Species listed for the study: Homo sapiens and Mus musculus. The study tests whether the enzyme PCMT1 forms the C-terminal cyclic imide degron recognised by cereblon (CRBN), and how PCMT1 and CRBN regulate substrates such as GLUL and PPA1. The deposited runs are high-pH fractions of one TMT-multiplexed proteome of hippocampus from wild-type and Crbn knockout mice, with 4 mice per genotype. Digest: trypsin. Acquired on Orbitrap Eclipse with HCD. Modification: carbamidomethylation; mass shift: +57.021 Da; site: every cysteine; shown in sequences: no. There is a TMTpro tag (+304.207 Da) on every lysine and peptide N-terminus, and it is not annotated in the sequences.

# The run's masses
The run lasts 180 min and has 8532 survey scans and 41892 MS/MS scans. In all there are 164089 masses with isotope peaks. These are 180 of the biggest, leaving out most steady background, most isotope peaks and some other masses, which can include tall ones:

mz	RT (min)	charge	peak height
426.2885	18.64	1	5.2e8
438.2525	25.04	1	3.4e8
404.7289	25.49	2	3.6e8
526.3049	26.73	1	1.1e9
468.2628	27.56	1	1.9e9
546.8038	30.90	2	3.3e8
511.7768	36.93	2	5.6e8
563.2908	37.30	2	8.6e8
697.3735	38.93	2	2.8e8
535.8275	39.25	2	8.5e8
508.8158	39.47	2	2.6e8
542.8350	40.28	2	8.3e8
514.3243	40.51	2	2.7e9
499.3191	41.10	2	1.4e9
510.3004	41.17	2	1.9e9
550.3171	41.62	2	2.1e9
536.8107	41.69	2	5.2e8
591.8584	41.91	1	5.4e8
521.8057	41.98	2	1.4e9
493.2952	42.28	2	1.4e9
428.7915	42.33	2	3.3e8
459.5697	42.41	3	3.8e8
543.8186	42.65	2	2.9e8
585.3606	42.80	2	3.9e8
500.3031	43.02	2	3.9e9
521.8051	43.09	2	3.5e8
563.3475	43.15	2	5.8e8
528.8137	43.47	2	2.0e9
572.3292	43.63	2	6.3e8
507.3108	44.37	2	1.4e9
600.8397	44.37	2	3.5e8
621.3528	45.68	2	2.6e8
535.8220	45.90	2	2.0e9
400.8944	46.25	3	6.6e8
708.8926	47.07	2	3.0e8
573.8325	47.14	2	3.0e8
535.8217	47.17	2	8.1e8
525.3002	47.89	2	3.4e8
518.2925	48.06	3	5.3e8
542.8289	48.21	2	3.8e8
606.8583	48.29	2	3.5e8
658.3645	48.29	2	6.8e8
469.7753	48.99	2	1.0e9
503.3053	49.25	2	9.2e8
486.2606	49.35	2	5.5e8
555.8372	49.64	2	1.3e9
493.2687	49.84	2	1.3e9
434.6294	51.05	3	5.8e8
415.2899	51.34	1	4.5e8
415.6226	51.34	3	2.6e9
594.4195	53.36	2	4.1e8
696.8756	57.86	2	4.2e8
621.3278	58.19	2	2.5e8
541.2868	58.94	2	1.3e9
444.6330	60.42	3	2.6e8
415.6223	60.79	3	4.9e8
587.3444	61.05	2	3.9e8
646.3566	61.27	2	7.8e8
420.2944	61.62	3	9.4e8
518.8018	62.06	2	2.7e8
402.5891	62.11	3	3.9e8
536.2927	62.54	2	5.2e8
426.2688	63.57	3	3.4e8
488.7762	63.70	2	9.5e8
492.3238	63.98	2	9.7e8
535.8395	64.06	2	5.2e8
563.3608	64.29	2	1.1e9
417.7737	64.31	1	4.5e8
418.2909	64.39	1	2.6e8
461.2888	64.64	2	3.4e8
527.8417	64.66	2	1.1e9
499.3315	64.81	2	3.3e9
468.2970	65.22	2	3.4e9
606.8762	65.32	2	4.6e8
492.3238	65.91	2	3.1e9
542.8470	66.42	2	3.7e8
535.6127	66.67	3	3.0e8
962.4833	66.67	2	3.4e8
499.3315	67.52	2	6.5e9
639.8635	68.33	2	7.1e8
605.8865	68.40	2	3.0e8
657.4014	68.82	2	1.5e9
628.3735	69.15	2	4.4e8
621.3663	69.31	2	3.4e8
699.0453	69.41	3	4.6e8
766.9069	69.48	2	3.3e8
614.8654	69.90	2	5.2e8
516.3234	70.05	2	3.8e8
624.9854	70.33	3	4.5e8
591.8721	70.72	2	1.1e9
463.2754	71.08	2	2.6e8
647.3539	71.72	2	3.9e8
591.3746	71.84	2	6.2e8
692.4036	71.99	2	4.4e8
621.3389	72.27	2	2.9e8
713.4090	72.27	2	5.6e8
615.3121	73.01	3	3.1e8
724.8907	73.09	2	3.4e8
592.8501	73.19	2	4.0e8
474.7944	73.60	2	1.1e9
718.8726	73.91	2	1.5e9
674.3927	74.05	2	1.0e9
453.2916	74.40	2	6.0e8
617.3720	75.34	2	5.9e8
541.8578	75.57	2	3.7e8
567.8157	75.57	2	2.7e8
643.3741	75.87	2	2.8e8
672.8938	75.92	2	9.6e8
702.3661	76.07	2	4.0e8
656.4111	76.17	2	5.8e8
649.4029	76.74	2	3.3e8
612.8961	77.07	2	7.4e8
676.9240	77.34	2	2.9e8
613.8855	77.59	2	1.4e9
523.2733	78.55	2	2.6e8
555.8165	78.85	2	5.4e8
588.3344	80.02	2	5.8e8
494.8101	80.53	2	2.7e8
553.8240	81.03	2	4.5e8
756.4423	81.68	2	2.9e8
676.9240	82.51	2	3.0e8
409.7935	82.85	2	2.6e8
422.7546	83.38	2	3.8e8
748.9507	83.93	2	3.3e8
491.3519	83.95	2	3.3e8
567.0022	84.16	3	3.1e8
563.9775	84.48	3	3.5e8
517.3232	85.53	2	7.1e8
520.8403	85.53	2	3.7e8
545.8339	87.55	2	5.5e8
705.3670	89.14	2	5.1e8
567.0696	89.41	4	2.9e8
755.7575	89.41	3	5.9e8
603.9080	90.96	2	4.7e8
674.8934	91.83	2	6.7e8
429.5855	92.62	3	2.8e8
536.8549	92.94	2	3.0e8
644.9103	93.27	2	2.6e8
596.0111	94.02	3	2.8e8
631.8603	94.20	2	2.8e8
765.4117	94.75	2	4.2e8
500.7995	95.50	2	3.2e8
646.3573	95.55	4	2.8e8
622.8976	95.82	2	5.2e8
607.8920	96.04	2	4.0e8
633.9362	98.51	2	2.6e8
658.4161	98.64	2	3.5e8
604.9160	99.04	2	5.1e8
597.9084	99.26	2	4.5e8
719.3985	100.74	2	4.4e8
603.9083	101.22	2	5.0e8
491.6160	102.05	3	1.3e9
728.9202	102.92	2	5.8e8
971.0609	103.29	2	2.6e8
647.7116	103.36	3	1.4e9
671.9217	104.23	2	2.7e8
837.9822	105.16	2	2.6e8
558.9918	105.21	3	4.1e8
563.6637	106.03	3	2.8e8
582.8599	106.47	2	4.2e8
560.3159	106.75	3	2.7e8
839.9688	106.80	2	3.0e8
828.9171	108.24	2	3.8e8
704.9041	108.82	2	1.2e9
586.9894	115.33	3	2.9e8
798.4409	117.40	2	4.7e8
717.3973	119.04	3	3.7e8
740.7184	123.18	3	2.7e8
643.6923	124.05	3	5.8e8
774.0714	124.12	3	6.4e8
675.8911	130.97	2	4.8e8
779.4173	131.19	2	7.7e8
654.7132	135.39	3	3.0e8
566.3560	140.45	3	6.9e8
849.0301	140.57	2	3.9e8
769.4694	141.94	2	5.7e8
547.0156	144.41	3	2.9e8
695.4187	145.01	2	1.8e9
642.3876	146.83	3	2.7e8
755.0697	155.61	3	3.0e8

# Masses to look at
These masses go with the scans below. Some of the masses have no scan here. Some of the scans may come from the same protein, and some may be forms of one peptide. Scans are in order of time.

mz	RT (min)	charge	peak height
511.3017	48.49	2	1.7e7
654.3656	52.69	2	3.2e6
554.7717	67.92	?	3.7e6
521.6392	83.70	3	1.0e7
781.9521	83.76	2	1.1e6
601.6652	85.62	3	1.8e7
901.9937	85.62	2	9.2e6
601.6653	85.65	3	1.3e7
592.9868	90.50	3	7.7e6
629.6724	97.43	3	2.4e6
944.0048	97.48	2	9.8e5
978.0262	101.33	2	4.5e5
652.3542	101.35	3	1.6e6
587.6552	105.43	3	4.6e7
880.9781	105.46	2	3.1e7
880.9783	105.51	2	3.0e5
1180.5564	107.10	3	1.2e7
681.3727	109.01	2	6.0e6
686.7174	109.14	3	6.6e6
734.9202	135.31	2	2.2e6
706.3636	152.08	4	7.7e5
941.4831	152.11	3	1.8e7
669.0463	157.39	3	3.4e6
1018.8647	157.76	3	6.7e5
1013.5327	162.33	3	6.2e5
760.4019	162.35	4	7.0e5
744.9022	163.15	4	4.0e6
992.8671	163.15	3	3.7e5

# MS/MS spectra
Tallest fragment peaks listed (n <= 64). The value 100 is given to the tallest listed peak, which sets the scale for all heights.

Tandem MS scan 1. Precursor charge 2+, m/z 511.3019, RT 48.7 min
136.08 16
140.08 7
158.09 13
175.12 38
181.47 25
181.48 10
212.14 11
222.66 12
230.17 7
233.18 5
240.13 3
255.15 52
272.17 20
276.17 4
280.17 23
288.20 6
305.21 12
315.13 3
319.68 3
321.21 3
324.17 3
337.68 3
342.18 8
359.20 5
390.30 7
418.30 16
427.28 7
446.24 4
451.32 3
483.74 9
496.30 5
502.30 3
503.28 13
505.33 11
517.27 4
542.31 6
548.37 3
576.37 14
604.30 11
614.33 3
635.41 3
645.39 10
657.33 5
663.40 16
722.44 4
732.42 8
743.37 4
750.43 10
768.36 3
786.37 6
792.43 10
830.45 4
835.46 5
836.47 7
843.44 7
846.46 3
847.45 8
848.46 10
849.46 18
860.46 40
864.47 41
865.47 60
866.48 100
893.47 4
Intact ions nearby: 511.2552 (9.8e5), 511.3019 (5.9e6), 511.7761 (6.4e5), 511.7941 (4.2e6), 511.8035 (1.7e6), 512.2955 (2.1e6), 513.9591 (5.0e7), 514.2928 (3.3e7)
Assigned peaks:
mz,ion
175.12,y1+
272.17,y2+
359.20,y3+
446.24,y4+
517.27,y5+
604.30,y6+
418.30,b1+
505.33,b2+
576.37,b3+
663.40,b4+
750.43,b5+
158.09,y1-NH3+
255.15,y2-NH3+
342.18,y3-NH3+
645.39,b4-H2O+
732.42,b5-H2O+
390.30,a1+
548.37,a3+
635.41,a4+
722.44,a5+
502.30,precursor-H2O++
305.21,intact tag
Interpretation: ISASSPR
Est. probability: 0.70
Alternatives: LSASSPR (0.30)
These differ only by I and L, which have the same mass.

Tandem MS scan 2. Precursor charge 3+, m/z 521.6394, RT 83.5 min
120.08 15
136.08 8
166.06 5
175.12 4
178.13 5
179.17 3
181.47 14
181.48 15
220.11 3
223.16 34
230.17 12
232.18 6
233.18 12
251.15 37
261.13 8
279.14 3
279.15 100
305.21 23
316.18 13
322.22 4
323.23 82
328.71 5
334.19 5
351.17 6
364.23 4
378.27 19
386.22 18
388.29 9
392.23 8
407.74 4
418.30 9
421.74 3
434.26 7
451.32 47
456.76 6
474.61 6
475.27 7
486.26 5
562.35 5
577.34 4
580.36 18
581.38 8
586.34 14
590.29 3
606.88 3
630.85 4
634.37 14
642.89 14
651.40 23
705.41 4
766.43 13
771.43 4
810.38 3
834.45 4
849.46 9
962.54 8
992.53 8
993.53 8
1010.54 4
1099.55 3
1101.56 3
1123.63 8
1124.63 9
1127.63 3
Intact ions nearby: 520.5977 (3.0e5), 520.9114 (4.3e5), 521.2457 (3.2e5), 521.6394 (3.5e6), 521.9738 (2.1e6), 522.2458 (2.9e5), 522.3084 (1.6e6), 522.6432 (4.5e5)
Assigned peaks:
mz,ion
451.32,y1+
580.36,y2+
651.40,y3+
766.43,y4+
418.30,b1+
456.76,b5++
562.35,y2-H2O+
634.37,y3-NH3+
334.19,b3-NH3++
305.21,intact tag
Interpretation: LHQ[Deamidated]LDAEK
Est. probability: 0.95

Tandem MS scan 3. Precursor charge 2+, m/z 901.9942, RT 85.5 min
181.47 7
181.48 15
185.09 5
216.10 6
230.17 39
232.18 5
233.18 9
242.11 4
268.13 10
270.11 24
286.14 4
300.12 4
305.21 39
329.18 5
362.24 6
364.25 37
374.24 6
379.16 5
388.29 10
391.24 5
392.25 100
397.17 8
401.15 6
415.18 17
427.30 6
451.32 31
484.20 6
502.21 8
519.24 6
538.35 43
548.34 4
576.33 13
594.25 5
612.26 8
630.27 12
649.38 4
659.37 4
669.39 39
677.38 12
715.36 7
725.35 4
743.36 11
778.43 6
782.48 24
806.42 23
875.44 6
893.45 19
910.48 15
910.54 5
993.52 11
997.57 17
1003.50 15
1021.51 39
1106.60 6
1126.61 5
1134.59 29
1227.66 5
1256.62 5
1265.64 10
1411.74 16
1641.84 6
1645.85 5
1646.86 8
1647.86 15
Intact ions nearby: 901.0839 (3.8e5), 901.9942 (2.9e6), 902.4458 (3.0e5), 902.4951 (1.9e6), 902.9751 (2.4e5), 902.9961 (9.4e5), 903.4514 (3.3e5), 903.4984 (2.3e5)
Assigned peaks:
mz,ion
451.32,y1+
538.35,y2+
669.39,y3+
782.48,y4+
910.54,y5+
997.57,y6+
1126.61,y7+
1227.66,y8+
1411.74,y10+
392.25,b1+
576.33,b3+
677.38,b4+
806.42,b5+
893.45,b6+
1021.51,b7+
1134.59,b8+
1265.64,b9+
659.37,b4-H2O+
875.44,b6-H2O+
1003.50,b7-H2O+
364.25,a1+
548.34,a3+
649.38,a4+
778.43,a5+
993.52,a7+
1106.60,a8+
185.09,PS internal
216.10,SQ internal
268.13,PST-H2O internal
286.14,PST internal
329.18,SQL internal
415.18,PSTE internal
502.21,PSTES internal
630.27,PSTESQ internal
305.21,intact tag
Interpretation: SPSTESQLMSK
Est. probability: 0.99

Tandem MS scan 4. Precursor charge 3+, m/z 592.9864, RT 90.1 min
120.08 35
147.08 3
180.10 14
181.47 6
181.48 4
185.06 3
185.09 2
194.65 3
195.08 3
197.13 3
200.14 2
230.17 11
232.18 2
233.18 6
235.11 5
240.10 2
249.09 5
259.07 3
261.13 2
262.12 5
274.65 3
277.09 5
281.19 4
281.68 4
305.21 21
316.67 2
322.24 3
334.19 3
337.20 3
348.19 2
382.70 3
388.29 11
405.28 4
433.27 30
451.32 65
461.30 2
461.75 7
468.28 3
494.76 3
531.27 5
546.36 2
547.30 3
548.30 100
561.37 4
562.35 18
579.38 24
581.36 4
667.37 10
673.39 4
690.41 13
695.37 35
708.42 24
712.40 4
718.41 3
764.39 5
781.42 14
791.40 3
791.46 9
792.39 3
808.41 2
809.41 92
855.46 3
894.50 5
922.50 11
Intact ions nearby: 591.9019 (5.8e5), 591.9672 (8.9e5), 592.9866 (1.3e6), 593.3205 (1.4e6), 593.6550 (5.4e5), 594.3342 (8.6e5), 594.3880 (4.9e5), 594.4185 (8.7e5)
Assigned peaks:
mz,ion
451.32,y1+
579.38,y2+
708.42,y3+
855.46,y4+
433.27,b1+
548.30,b2+
695.37,b3+
809.41,b4+
922.50,b5+
561.37,y2-H2O+
562.35,y2-NH3+
281.68,y2-NH3++
690.41,y3-H2O+
791.46,y4-CH4SO+
531.27,b2-NH3+
791.40,b4-H2O+
792.39,b4-NH3+
405.28,a1+
667.37,a3+
781.42,a4+
894.50,a5+
249.09,M[Oxidation]E-CO internal
259.07,M[Oxidation]E-H2O internal
261.13,LM[Oxidation] internal
262.12,FN internal
277.09,M[Oxidation]E internal
120.08,imm F
305.21,intact tag
Interpretation: QDFNLM[Oxidation]EQK
Est. probability: 0.99

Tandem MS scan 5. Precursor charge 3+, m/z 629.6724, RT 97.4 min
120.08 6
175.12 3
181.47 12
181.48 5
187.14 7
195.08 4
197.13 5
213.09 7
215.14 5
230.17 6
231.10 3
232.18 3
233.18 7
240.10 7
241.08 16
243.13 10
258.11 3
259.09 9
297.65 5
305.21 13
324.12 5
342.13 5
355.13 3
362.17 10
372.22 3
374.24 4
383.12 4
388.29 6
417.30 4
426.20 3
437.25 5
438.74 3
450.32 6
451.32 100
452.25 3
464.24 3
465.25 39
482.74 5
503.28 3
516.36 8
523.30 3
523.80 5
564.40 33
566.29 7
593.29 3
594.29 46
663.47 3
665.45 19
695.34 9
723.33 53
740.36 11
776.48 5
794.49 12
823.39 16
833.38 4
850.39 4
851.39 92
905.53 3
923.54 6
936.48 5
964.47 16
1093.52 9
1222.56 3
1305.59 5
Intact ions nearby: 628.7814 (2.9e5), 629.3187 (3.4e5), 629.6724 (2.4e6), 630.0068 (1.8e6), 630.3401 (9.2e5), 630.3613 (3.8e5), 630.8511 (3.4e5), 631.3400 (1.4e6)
Assigned peaks:
mz,ion
451.32,y1+
564.40,y2+
665.45,y3+
794.49,y4+
923.54,y5+
465.25,b1+
594.29,b2+
723.33,b3+
851.39,b4+
964.47,b5+
1093.52,b6+
1222.56,b7+
776.48,y4-H2O+
905.53,y5-H2O+
833.38,b4-H2O+
1305.59,b8-H2O+
437.25,a1+
566.29,a2+
695.34,a3+
823.39,a4+
936.48,a5+
187.14,TI-CO internal
197.13,TI-H2O internal
213.09,ET-H2O internal
215.14,TI internal
231.10,ET internal
240.10,EQ-H2O internal
241.08,EE-H2O internal
243.13,LE internal
258.11,EQ internal
259.09,EE internal
305.21,intact tag
Interpretation: CEEQLEETIK
Est. probability: 0.99

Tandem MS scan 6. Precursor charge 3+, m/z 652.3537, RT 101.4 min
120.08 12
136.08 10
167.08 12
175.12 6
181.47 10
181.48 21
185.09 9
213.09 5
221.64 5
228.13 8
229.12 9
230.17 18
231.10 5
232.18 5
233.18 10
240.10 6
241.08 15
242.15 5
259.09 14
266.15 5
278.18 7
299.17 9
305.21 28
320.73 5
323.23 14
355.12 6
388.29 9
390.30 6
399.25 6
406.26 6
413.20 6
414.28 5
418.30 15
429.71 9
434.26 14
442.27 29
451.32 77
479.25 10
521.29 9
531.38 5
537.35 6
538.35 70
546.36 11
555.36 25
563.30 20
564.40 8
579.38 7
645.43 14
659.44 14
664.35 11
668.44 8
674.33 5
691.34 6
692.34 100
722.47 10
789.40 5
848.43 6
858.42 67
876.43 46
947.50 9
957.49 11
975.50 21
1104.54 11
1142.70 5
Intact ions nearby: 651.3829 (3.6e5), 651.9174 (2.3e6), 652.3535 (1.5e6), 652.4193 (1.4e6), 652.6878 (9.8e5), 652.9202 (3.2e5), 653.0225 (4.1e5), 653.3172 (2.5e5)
Assigned peaks:
mz,ion
451.32,y1+
538.35,y2+
722.47,y4+
434.26,b1+
563.30,b2+
692.34,b3+
789.40,b4+
876.43,b5+
975.50,b6+
1104.54,b7+
674.33,b3-H2O+
858.42,b5-H2O+
957.49,b6-H2O+
406.26,a1+
664.35,a3+
848.43,a5+
947.50,a6+
167.08,PS-H2O internal
185.09,PS internal
229.12,VE internal
231.10,EE-CO internal
241.08,EE-H2O internal
259.09,EE internal
413.20,EPSV internal
305.21,intact tag
Interpretation: EEEPSVEEALSK
Est. probability: 0.99

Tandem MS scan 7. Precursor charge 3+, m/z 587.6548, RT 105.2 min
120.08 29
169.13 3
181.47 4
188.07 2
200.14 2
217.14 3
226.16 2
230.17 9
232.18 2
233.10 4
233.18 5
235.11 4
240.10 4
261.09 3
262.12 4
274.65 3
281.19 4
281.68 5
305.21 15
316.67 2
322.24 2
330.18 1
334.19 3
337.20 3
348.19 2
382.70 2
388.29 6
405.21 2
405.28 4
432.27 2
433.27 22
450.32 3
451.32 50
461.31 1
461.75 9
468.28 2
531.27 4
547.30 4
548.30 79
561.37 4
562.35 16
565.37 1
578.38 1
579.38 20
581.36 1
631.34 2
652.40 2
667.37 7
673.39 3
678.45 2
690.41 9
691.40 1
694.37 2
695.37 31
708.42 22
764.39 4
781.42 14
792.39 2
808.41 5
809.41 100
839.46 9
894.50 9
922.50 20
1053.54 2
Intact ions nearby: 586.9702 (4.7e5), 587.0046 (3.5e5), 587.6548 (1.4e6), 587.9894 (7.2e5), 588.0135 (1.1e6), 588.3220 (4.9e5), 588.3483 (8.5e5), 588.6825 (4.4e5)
Against scan 4, this peptide measures about 15.99 Da lighter. Recurring here: scan 4's b1+, b2+, b3+, b4+, b5+, y1+, y2+ and y3+. Moved by the same mass: that scan's y4+ to 839.46.
Assigned peaks:
mz,ion
451.32,y1+
226.16,y1++
579.38,y2+
708.42,y3+
839.46,y4+
433.27,b1+
548.30,b2+
695.37,b3+
809.41,b4+
922.50,b5+
1053.54,b6+
561.37,y2-H2O+
562.35,y2-NH3+
281.68,y2-NH3++
690.41,y3-H2O+
691.40,y3-NH3+
531.27,b2-NH3+
792.39,b4-NH3+
405.28,a1+
667.37,a3+
781.42,a4+
894.50,a5+
233.10,ME-CO internal
261.09,ME internal
262.12,FN internal
120.08,imm F
305.21,intact tag
Interpretation: QDFNLMEQK
Est. probability: 0.99

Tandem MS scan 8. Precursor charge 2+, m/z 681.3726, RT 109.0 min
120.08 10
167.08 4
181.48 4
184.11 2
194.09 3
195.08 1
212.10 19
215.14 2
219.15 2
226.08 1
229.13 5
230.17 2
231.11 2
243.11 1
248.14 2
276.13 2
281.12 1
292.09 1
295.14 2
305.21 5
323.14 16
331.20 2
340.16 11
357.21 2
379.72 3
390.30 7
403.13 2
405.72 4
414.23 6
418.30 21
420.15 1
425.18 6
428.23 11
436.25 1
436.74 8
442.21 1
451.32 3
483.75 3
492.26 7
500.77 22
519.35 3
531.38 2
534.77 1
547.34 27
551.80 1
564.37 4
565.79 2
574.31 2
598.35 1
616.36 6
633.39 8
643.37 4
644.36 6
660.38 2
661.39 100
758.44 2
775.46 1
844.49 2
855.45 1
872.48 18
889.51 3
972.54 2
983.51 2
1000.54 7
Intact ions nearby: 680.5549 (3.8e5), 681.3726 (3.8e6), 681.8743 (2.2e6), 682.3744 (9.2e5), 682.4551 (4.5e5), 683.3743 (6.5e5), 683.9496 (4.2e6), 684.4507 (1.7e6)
Assigned peaks:
mz,ion
215.14,y2+
418.30,b1+
547.34,b2+
661.39,b3+
758.44,b4+
872.48,b5+
1000.54,b6+
643.37,b3-H2O+
644.36,b3-NH3+
855.45,b5-NH3+
983.51,b6-NH3+
390.30,a1+
519.35,a2+
633.39,a3+
844.49,a5+
972.54,a6+
184.11,NP-CO internal
212.10,NP internal
243.11,NQ internal
248.14,QF-CO internal
276.13,QF internal
340.16,PNQ internal
120.08,imm F
305.21,intact tag
Interpretation: IENPNQFVP
Est. probability: 0.99

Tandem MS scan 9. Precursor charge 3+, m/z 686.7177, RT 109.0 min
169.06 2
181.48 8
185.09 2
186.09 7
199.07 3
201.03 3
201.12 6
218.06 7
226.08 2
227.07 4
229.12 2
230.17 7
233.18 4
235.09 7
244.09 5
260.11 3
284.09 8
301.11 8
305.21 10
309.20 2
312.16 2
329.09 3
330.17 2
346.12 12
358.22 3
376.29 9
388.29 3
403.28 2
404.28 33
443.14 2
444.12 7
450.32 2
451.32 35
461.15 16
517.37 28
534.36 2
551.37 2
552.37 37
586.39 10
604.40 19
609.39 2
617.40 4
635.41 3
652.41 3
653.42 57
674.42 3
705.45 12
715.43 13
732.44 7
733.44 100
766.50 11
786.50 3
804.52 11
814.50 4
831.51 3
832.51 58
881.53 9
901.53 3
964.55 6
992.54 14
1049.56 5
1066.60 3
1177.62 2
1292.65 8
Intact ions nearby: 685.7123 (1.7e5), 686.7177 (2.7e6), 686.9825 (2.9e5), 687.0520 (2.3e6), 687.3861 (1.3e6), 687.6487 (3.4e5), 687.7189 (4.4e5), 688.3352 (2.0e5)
Assigned peaks:
mz,ion
451.32,y1+
552.37,y2+
653.42,y3+
766.50,y4+
881.53,y5+
1066.60,y7+
404.28,b1+
517.37,b2+
604.40,b3+
733.44,b4+
832.51,b5+
992.54,b6+
1049.56,b7+
1177.62,b8+
1292.65,b9+
534.36,y2-H2O+
635.41,y3-H2O+
586.39,b3-H2O+
715.43,b4-H2O+
814.50,b5-H2O+
376.29,a1+
705.45,a4+
804.52,a5+
964.55,a6+
186.09,GQ internal
201.12,LS internal
218.06,CG internal
229.12,EV internal
244.09,QD internal
260.11,VC internal
301.11,GQD internal
312.16,LSE-H2O internal
330.17,LSE internal
346.12,CGQ internal
461.15,CGQD internal
305.21,intact tag
Interpretation: VLSEVCGQDITTK
Est. probability: 0.99

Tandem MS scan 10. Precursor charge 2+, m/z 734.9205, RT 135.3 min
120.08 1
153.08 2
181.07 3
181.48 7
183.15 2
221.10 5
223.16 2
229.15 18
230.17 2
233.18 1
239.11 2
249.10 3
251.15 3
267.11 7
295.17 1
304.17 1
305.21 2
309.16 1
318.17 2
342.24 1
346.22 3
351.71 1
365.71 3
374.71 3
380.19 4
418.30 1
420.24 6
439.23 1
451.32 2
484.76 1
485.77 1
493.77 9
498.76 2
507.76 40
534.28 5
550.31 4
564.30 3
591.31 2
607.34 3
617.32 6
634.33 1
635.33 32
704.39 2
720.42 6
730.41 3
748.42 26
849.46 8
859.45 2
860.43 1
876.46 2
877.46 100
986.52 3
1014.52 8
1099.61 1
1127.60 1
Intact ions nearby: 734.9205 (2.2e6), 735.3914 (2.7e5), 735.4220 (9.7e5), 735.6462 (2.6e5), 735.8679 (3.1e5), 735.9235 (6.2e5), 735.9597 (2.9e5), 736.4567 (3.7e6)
Assigned peaks:
mz,ion
229.15,y2+
342.24,y3+
420.24,b1+
534.28,b2+
635.33,b3+
748.42,b4+
877.46,b5+
1014.52,b6+
507.76,b6++
1127.60,b7+
564.30,b7++
617.32,b3-H2O+
730.41,b4-H2O+
859.45,b5-H2O+
860.43,b5-NH3+
498.76,b6-H2O++
607.34,a3+
720.42,a4+
849.46,a5+
986.52,a6+
1099.61,a7+
223.16,HL-CO internal
239.11,EH-CO internal
249.10,EH-H2O internal
251.15,HL internal
267.11,EH internal
380.19,IEH internal
305.21,intact tag
Interpretation: DNTIEHLLPL
Est. probability: 0.99

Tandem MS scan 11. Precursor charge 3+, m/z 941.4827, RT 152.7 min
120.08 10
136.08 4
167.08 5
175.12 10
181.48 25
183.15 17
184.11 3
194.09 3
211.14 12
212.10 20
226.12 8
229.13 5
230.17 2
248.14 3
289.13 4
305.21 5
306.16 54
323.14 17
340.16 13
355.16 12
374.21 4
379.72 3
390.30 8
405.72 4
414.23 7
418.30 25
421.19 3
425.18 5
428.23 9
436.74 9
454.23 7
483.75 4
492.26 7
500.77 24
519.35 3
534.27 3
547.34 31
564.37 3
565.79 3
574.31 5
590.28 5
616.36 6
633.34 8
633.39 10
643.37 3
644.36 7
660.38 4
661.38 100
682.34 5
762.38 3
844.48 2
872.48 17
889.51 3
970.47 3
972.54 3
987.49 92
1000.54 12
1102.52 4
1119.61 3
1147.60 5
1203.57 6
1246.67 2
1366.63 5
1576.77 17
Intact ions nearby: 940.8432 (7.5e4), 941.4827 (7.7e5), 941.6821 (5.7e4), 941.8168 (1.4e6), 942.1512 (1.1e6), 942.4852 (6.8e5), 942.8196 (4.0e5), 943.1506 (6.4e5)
Relative to scan 8, the neutral mass is about 1460.70 Da heavier. Recurring here: scan 8's b1+, b2+, b3+, b5+ and b6+.
Assigned peaks:
mz,ion
175.12,y1+
306.16,y2+
421.19,y3+
534.27,y4+
633.34,y5+
762.38,y6+
987.49,y8+
1102.52,y9+
1203.57,y10+
1366.63,y11+
1576.77,y13+
418.30,b1+
547.34,b2+
661.38,b3+
872.48,b5+
1000.54,b6+
1147.60,b7+
1246.67,b8+
289.13,y2-NH3+
970.47,y8-NH3+
643.37,b3-H2O+
644.36,b3-NH3+
390.30,a1+
519.35,a2+
633.39,a3+
844.48,a5+
972.54,a6+
1119.61,a7+
183.15,PL-CO internal
184.11,NP-CO internal
211.14,PL internal
212.10,NP internal
226.12,PQ internal
340.16,PNQ internal
355.16,PQE internal
374.21,PLY internal
454.23,PQEV internal
590.28,PLYTD internal
682.34,PQEVLD internal
120.08,imm F
136.08,imm Y
305.21,intact tag
Interpretation: IENPNQFVPLYTDPQEVLDMR
Est. probability: 0.99

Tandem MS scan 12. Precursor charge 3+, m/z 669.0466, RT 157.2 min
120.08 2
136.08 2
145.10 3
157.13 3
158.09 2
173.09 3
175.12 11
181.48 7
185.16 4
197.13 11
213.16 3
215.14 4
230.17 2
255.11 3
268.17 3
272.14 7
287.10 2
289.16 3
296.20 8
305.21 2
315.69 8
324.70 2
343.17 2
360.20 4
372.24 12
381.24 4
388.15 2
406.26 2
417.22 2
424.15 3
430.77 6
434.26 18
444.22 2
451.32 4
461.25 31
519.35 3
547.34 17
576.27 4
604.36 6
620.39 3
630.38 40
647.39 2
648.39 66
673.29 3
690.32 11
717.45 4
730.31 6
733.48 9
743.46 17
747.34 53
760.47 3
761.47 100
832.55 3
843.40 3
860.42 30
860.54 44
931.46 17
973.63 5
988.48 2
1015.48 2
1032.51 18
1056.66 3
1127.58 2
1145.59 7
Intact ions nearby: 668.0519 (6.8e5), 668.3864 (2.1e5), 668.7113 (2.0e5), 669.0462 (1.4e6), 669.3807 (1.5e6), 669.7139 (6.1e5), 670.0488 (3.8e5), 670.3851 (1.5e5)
Assigned peaks:
mz,ion
175.12,y1+
289.16,y2+
360.20,y3+
461.25,y4+
576.27,y5+
690.32,y6+
747.34,y7+
860.42,y8+
931.46,y9+
1032.51,y10+
1145.59,y11+
434.26,b1+
547.34,b2+
648.39,b3+
761.47,b4+
860.54,b5+
973.63,b6+
158.09,y1-NH3+
272.14,y2-NH3+
343.17,y3-NH3+
444.22,y4-NH3+
673.29,y6-NH3+
730.31,y7-NH3+
843.40,y8-NH3+
1015.48,y10-NH3+
1127.58,y11-H2O+
630.38,b3-H2O+
743.46,b4-H2O+
1056.66,b7-H2O+
406.26,a1+
519.35,a2+
620.39,a3+
733.48,a4+
832.55,a5+
145.10,TA-CO internal
173.09,TA internal
185.16,LV-CO internal
197.13,LT-H2O internal
213.16,LV internal
215.14,LT internal
287.10,GND internal
388.15,GNDT internal
305.21,intact tag
Interpretation: ELTLVLTAIGNDTANR
Est. probability: 0.99

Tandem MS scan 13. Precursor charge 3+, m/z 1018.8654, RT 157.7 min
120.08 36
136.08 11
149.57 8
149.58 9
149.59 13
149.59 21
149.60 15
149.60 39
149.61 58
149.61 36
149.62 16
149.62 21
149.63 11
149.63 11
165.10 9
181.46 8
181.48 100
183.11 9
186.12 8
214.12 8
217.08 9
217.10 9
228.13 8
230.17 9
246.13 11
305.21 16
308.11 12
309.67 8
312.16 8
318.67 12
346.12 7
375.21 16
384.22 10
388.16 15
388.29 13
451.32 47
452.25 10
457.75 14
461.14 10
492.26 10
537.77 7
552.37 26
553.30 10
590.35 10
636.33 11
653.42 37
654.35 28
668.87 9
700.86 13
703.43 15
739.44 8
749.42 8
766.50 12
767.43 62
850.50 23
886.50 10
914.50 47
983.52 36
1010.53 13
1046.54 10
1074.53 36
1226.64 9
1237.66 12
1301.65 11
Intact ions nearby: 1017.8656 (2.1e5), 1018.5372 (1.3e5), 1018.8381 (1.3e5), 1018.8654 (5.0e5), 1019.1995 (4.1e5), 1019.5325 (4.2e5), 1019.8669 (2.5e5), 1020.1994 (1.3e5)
Against scan 9, the neutral mass is about 996.44 Da heavier. Recurring here: that scan's y1+, y2+, y3+ and y4+.
Assigned peaks:
mz,ion
451.32,y1+
552.37,y2+
653.42,y3+
766.50,y4+
1226.64,y8+
452.25,b1+
553.30,b2+
654.35,b3+
767.43,b4+
914.50,b5+
1074.53,b6+
1301.65,b8+
590.35,b3-CH4SO+
636.33,b3-H2O+
703.43,b4-CH4SO+
749.42,b4-H2O+
850.50,b5-CH4SO+
1010.53,b6-CH4SO+
1237.66,b8-CH4SO+
739.44,a4+
886.50,a5+
1046.54,a6+
346.12,CGQ internal
388.16,CIN internal
461.14,CGQD internal
120.08,imm F
305.21,intact tag
Interpretation: M[Oxidation]TTLFCINVLSEVCGQDITTK
Est. probability: 0.99

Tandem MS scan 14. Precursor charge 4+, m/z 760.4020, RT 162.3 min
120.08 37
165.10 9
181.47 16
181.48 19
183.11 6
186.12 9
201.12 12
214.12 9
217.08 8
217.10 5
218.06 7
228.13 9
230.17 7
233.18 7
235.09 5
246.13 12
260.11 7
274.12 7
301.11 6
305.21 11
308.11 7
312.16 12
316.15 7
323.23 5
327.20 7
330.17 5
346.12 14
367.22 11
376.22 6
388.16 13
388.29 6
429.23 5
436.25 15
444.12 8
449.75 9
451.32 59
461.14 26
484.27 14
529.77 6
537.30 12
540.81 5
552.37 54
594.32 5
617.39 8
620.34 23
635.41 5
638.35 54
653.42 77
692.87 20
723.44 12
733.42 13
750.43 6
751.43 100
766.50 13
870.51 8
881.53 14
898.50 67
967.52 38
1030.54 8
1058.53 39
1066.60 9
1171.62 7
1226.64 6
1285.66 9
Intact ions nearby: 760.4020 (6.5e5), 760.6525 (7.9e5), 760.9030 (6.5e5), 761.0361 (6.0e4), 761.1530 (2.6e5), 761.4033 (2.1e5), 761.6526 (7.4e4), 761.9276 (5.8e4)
Compared with scan 13, the neutral mass is about 16.00 Da lighter. Recurring here: scan 13's y1+, y2+, y3+, y4+ and y8+. Shifted by that mass: scan 13's b1+ to 436.25, b2+ to 537.30, b3+ to 638.35, b4+ to 751.43, b5+ to 898.50.
Assigned peaks:
mz,ion
451.32,y1+
552.37,y2+
653.42,y3+
766.50,y4+
881.53,y5+
1066.60,y7+
1226.64,y8+
436.25,b1+
537.30,b2+
638.35,b3+
751.43,b4+
898.50,b5+
1058.53,b6+
1171.62,b7+
1285.66,b8+
635.41,y3-H2O+
620.34,b3-H2O+
733.42,b4-H2O+
723.44,a4+
870.51,a5+
1030.54,a6+
183.11,LS-H2O internal
186.12,NV-CO internal
201.12,LS internal
214.12,NV internal
217.08,SE internal
218.06,CG internal
228.13,IN internal
246.13,CI-CO internal
260.11,VC internal
274.12,CI internal
301.11,GQD internal
308.11,FC internal
312.16,LSE-H2O internal
316.15,SEV internal
327.20,INV internal
330.17,LSE internal
346.12,CGQ internal
388.16,CIN internal
429.23,VLSE internal
461.14,CGQD internal
120.08,imm F
305.21,intact tag
Interpretation: MTTLFCINVLSEVCGQDITTK
Est. probability: 0.99

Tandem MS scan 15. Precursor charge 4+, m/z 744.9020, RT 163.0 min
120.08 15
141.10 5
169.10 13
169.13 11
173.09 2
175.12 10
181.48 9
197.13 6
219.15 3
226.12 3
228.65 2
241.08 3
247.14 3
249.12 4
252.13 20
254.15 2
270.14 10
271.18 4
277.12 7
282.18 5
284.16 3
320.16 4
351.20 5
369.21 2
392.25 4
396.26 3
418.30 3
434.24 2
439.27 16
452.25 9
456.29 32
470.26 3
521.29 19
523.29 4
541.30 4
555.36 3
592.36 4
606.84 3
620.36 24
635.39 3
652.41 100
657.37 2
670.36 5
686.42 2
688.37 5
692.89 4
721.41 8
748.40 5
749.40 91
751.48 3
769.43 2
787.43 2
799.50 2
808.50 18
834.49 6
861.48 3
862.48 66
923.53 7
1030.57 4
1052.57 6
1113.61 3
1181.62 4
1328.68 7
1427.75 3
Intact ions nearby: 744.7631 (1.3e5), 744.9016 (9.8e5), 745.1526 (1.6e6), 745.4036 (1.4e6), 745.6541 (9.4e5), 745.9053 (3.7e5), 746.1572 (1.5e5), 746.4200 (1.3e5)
Assigned peaks:
mz,ion
175.12,y1+
456.29,y4+
228.65,y4++
555.36,y5+
652.41,y6+
751.48,y7+
808.50,y8+
923.53,y9+
1052.57,y10+
1181.62,y11+
1328.68,y12+
1427.75,y13+
392.25,b1+
521.29,b2+
620.36,b3+
749.40,b4+
862.48,b5+
1030.57,b7+
271.18,y2-NH3+
439.27,y4-NH3+
635.39,y6-NH3+
1113.61,b8-H2O+
592.36,a3+
721.41,a4+
834.49,a5+
141.10,PA-CO internal
169.10,PA internal
169.13,VP-CO internal
173.09,AT internal
197.13,VP internal
219.15,FV-CO internal
247.14,FV internal
249.12,FE-CO internal
252.13,PAT-H2O internal
254.15,GVP internal
270.14,PAT internal
277.12,FE internal
282.18,IPA internal
320.16,TAF internal
369.21,PATV internal
470.26,PATVT internal
541.30,PATVTA internal
120.08,imm F
Interpretation: SEVEIPATVTAFVFEEDGVPVPALR
Est. probability: 0.99

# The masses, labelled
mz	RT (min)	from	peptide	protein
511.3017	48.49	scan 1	ISASSPR (I or L uncertain)	Agap2 (or a close relative)
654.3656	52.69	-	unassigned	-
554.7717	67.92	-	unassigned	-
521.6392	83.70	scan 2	LHQ[Deamidated]LDAEK	Tpp2
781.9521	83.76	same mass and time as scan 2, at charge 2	LHQ[Deamidated]LDAEK	Tpp2
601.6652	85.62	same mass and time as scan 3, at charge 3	SPSTESQLMSK	Add2
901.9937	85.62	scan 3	SPSTESQLMSK	Add2
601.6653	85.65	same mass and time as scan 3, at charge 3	SPSTESQLMSK	Add2
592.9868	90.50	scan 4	QDFNLM[Oxidation]EQK	Add2
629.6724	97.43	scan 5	CEEQLEETIK	Macroh2a2
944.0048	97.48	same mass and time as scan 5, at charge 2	CEEQLEETIK	Macroh2a2
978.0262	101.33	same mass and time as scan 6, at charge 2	EEEPSVEEALSK	Add2
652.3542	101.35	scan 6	EEEPSVEEALSK	Add2
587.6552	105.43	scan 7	QDFNLMEQK	Add2
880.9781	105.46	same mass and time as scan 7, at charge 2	QDFNLMEQK	Add2
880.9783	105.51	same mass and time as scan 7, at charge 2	QDFNLMEQK	Add2
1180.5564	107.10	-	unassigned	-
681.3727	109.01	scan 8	IENPNQFVP	Add2
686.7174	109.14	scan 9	VLSEVCGQDITTK	Ppp2r1a
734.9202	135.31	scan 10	DNTIEHLLPL	Ppp2r1a
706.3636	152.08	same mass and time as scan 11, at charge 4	IENPNQFVPLYTDPQEVLDMR	Add2
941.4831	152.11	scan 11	IENPNQFVPLYTDPQEVLDMR	Add2
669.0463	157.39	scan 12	ELTLVLTAIGNDTANR	Agap2
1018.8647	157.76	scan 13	M[Oxidation]TTLFCINVLSEVCGQDITTK	Ppp2r1a
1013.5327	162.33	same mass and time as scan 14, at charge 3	MTTLFCINVLSEVCGQDITTK	Ppp2r1a
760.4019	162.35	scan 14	MTTLFCINVLSEVCGQDITTK	Ppp2r1a
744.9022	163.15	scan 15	SEVEIPATVTAFVFEEDGVPVPALR	Add2
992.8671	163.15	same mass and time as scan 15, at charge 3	SEVEIPATVTAFVFEEDGVPVPALR	Add2

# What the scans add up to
- Scans 1 and 12: 2 peptides of Arf-GAP with GTPase, ANK repeat and PH domain-containing protein 2 (Agap2, Q3UHD9). These scans cover residues 513-519 and 988-1003 of its 1186 residues. 1 of the peptides could also come from a close relative.
- Scans 3, 4, 6, 7, 8, 11 and 15: 6 peptides of Beta-adducin (Add2, Q9QYB8). These scans cover residues 43-51, 396-420, 479-499, 530-540 and 652-663 of its 725 residues.
- Scans 9, 10, 13 and 14: 3 peptides of Serine/threonine-protein phosphatase 2A 65 kDa regulatory subunit A alpha isoform (Ppp2r1a, Q76MZ3). These scans cover residues 359-368 and 499-519 of its 589 residues.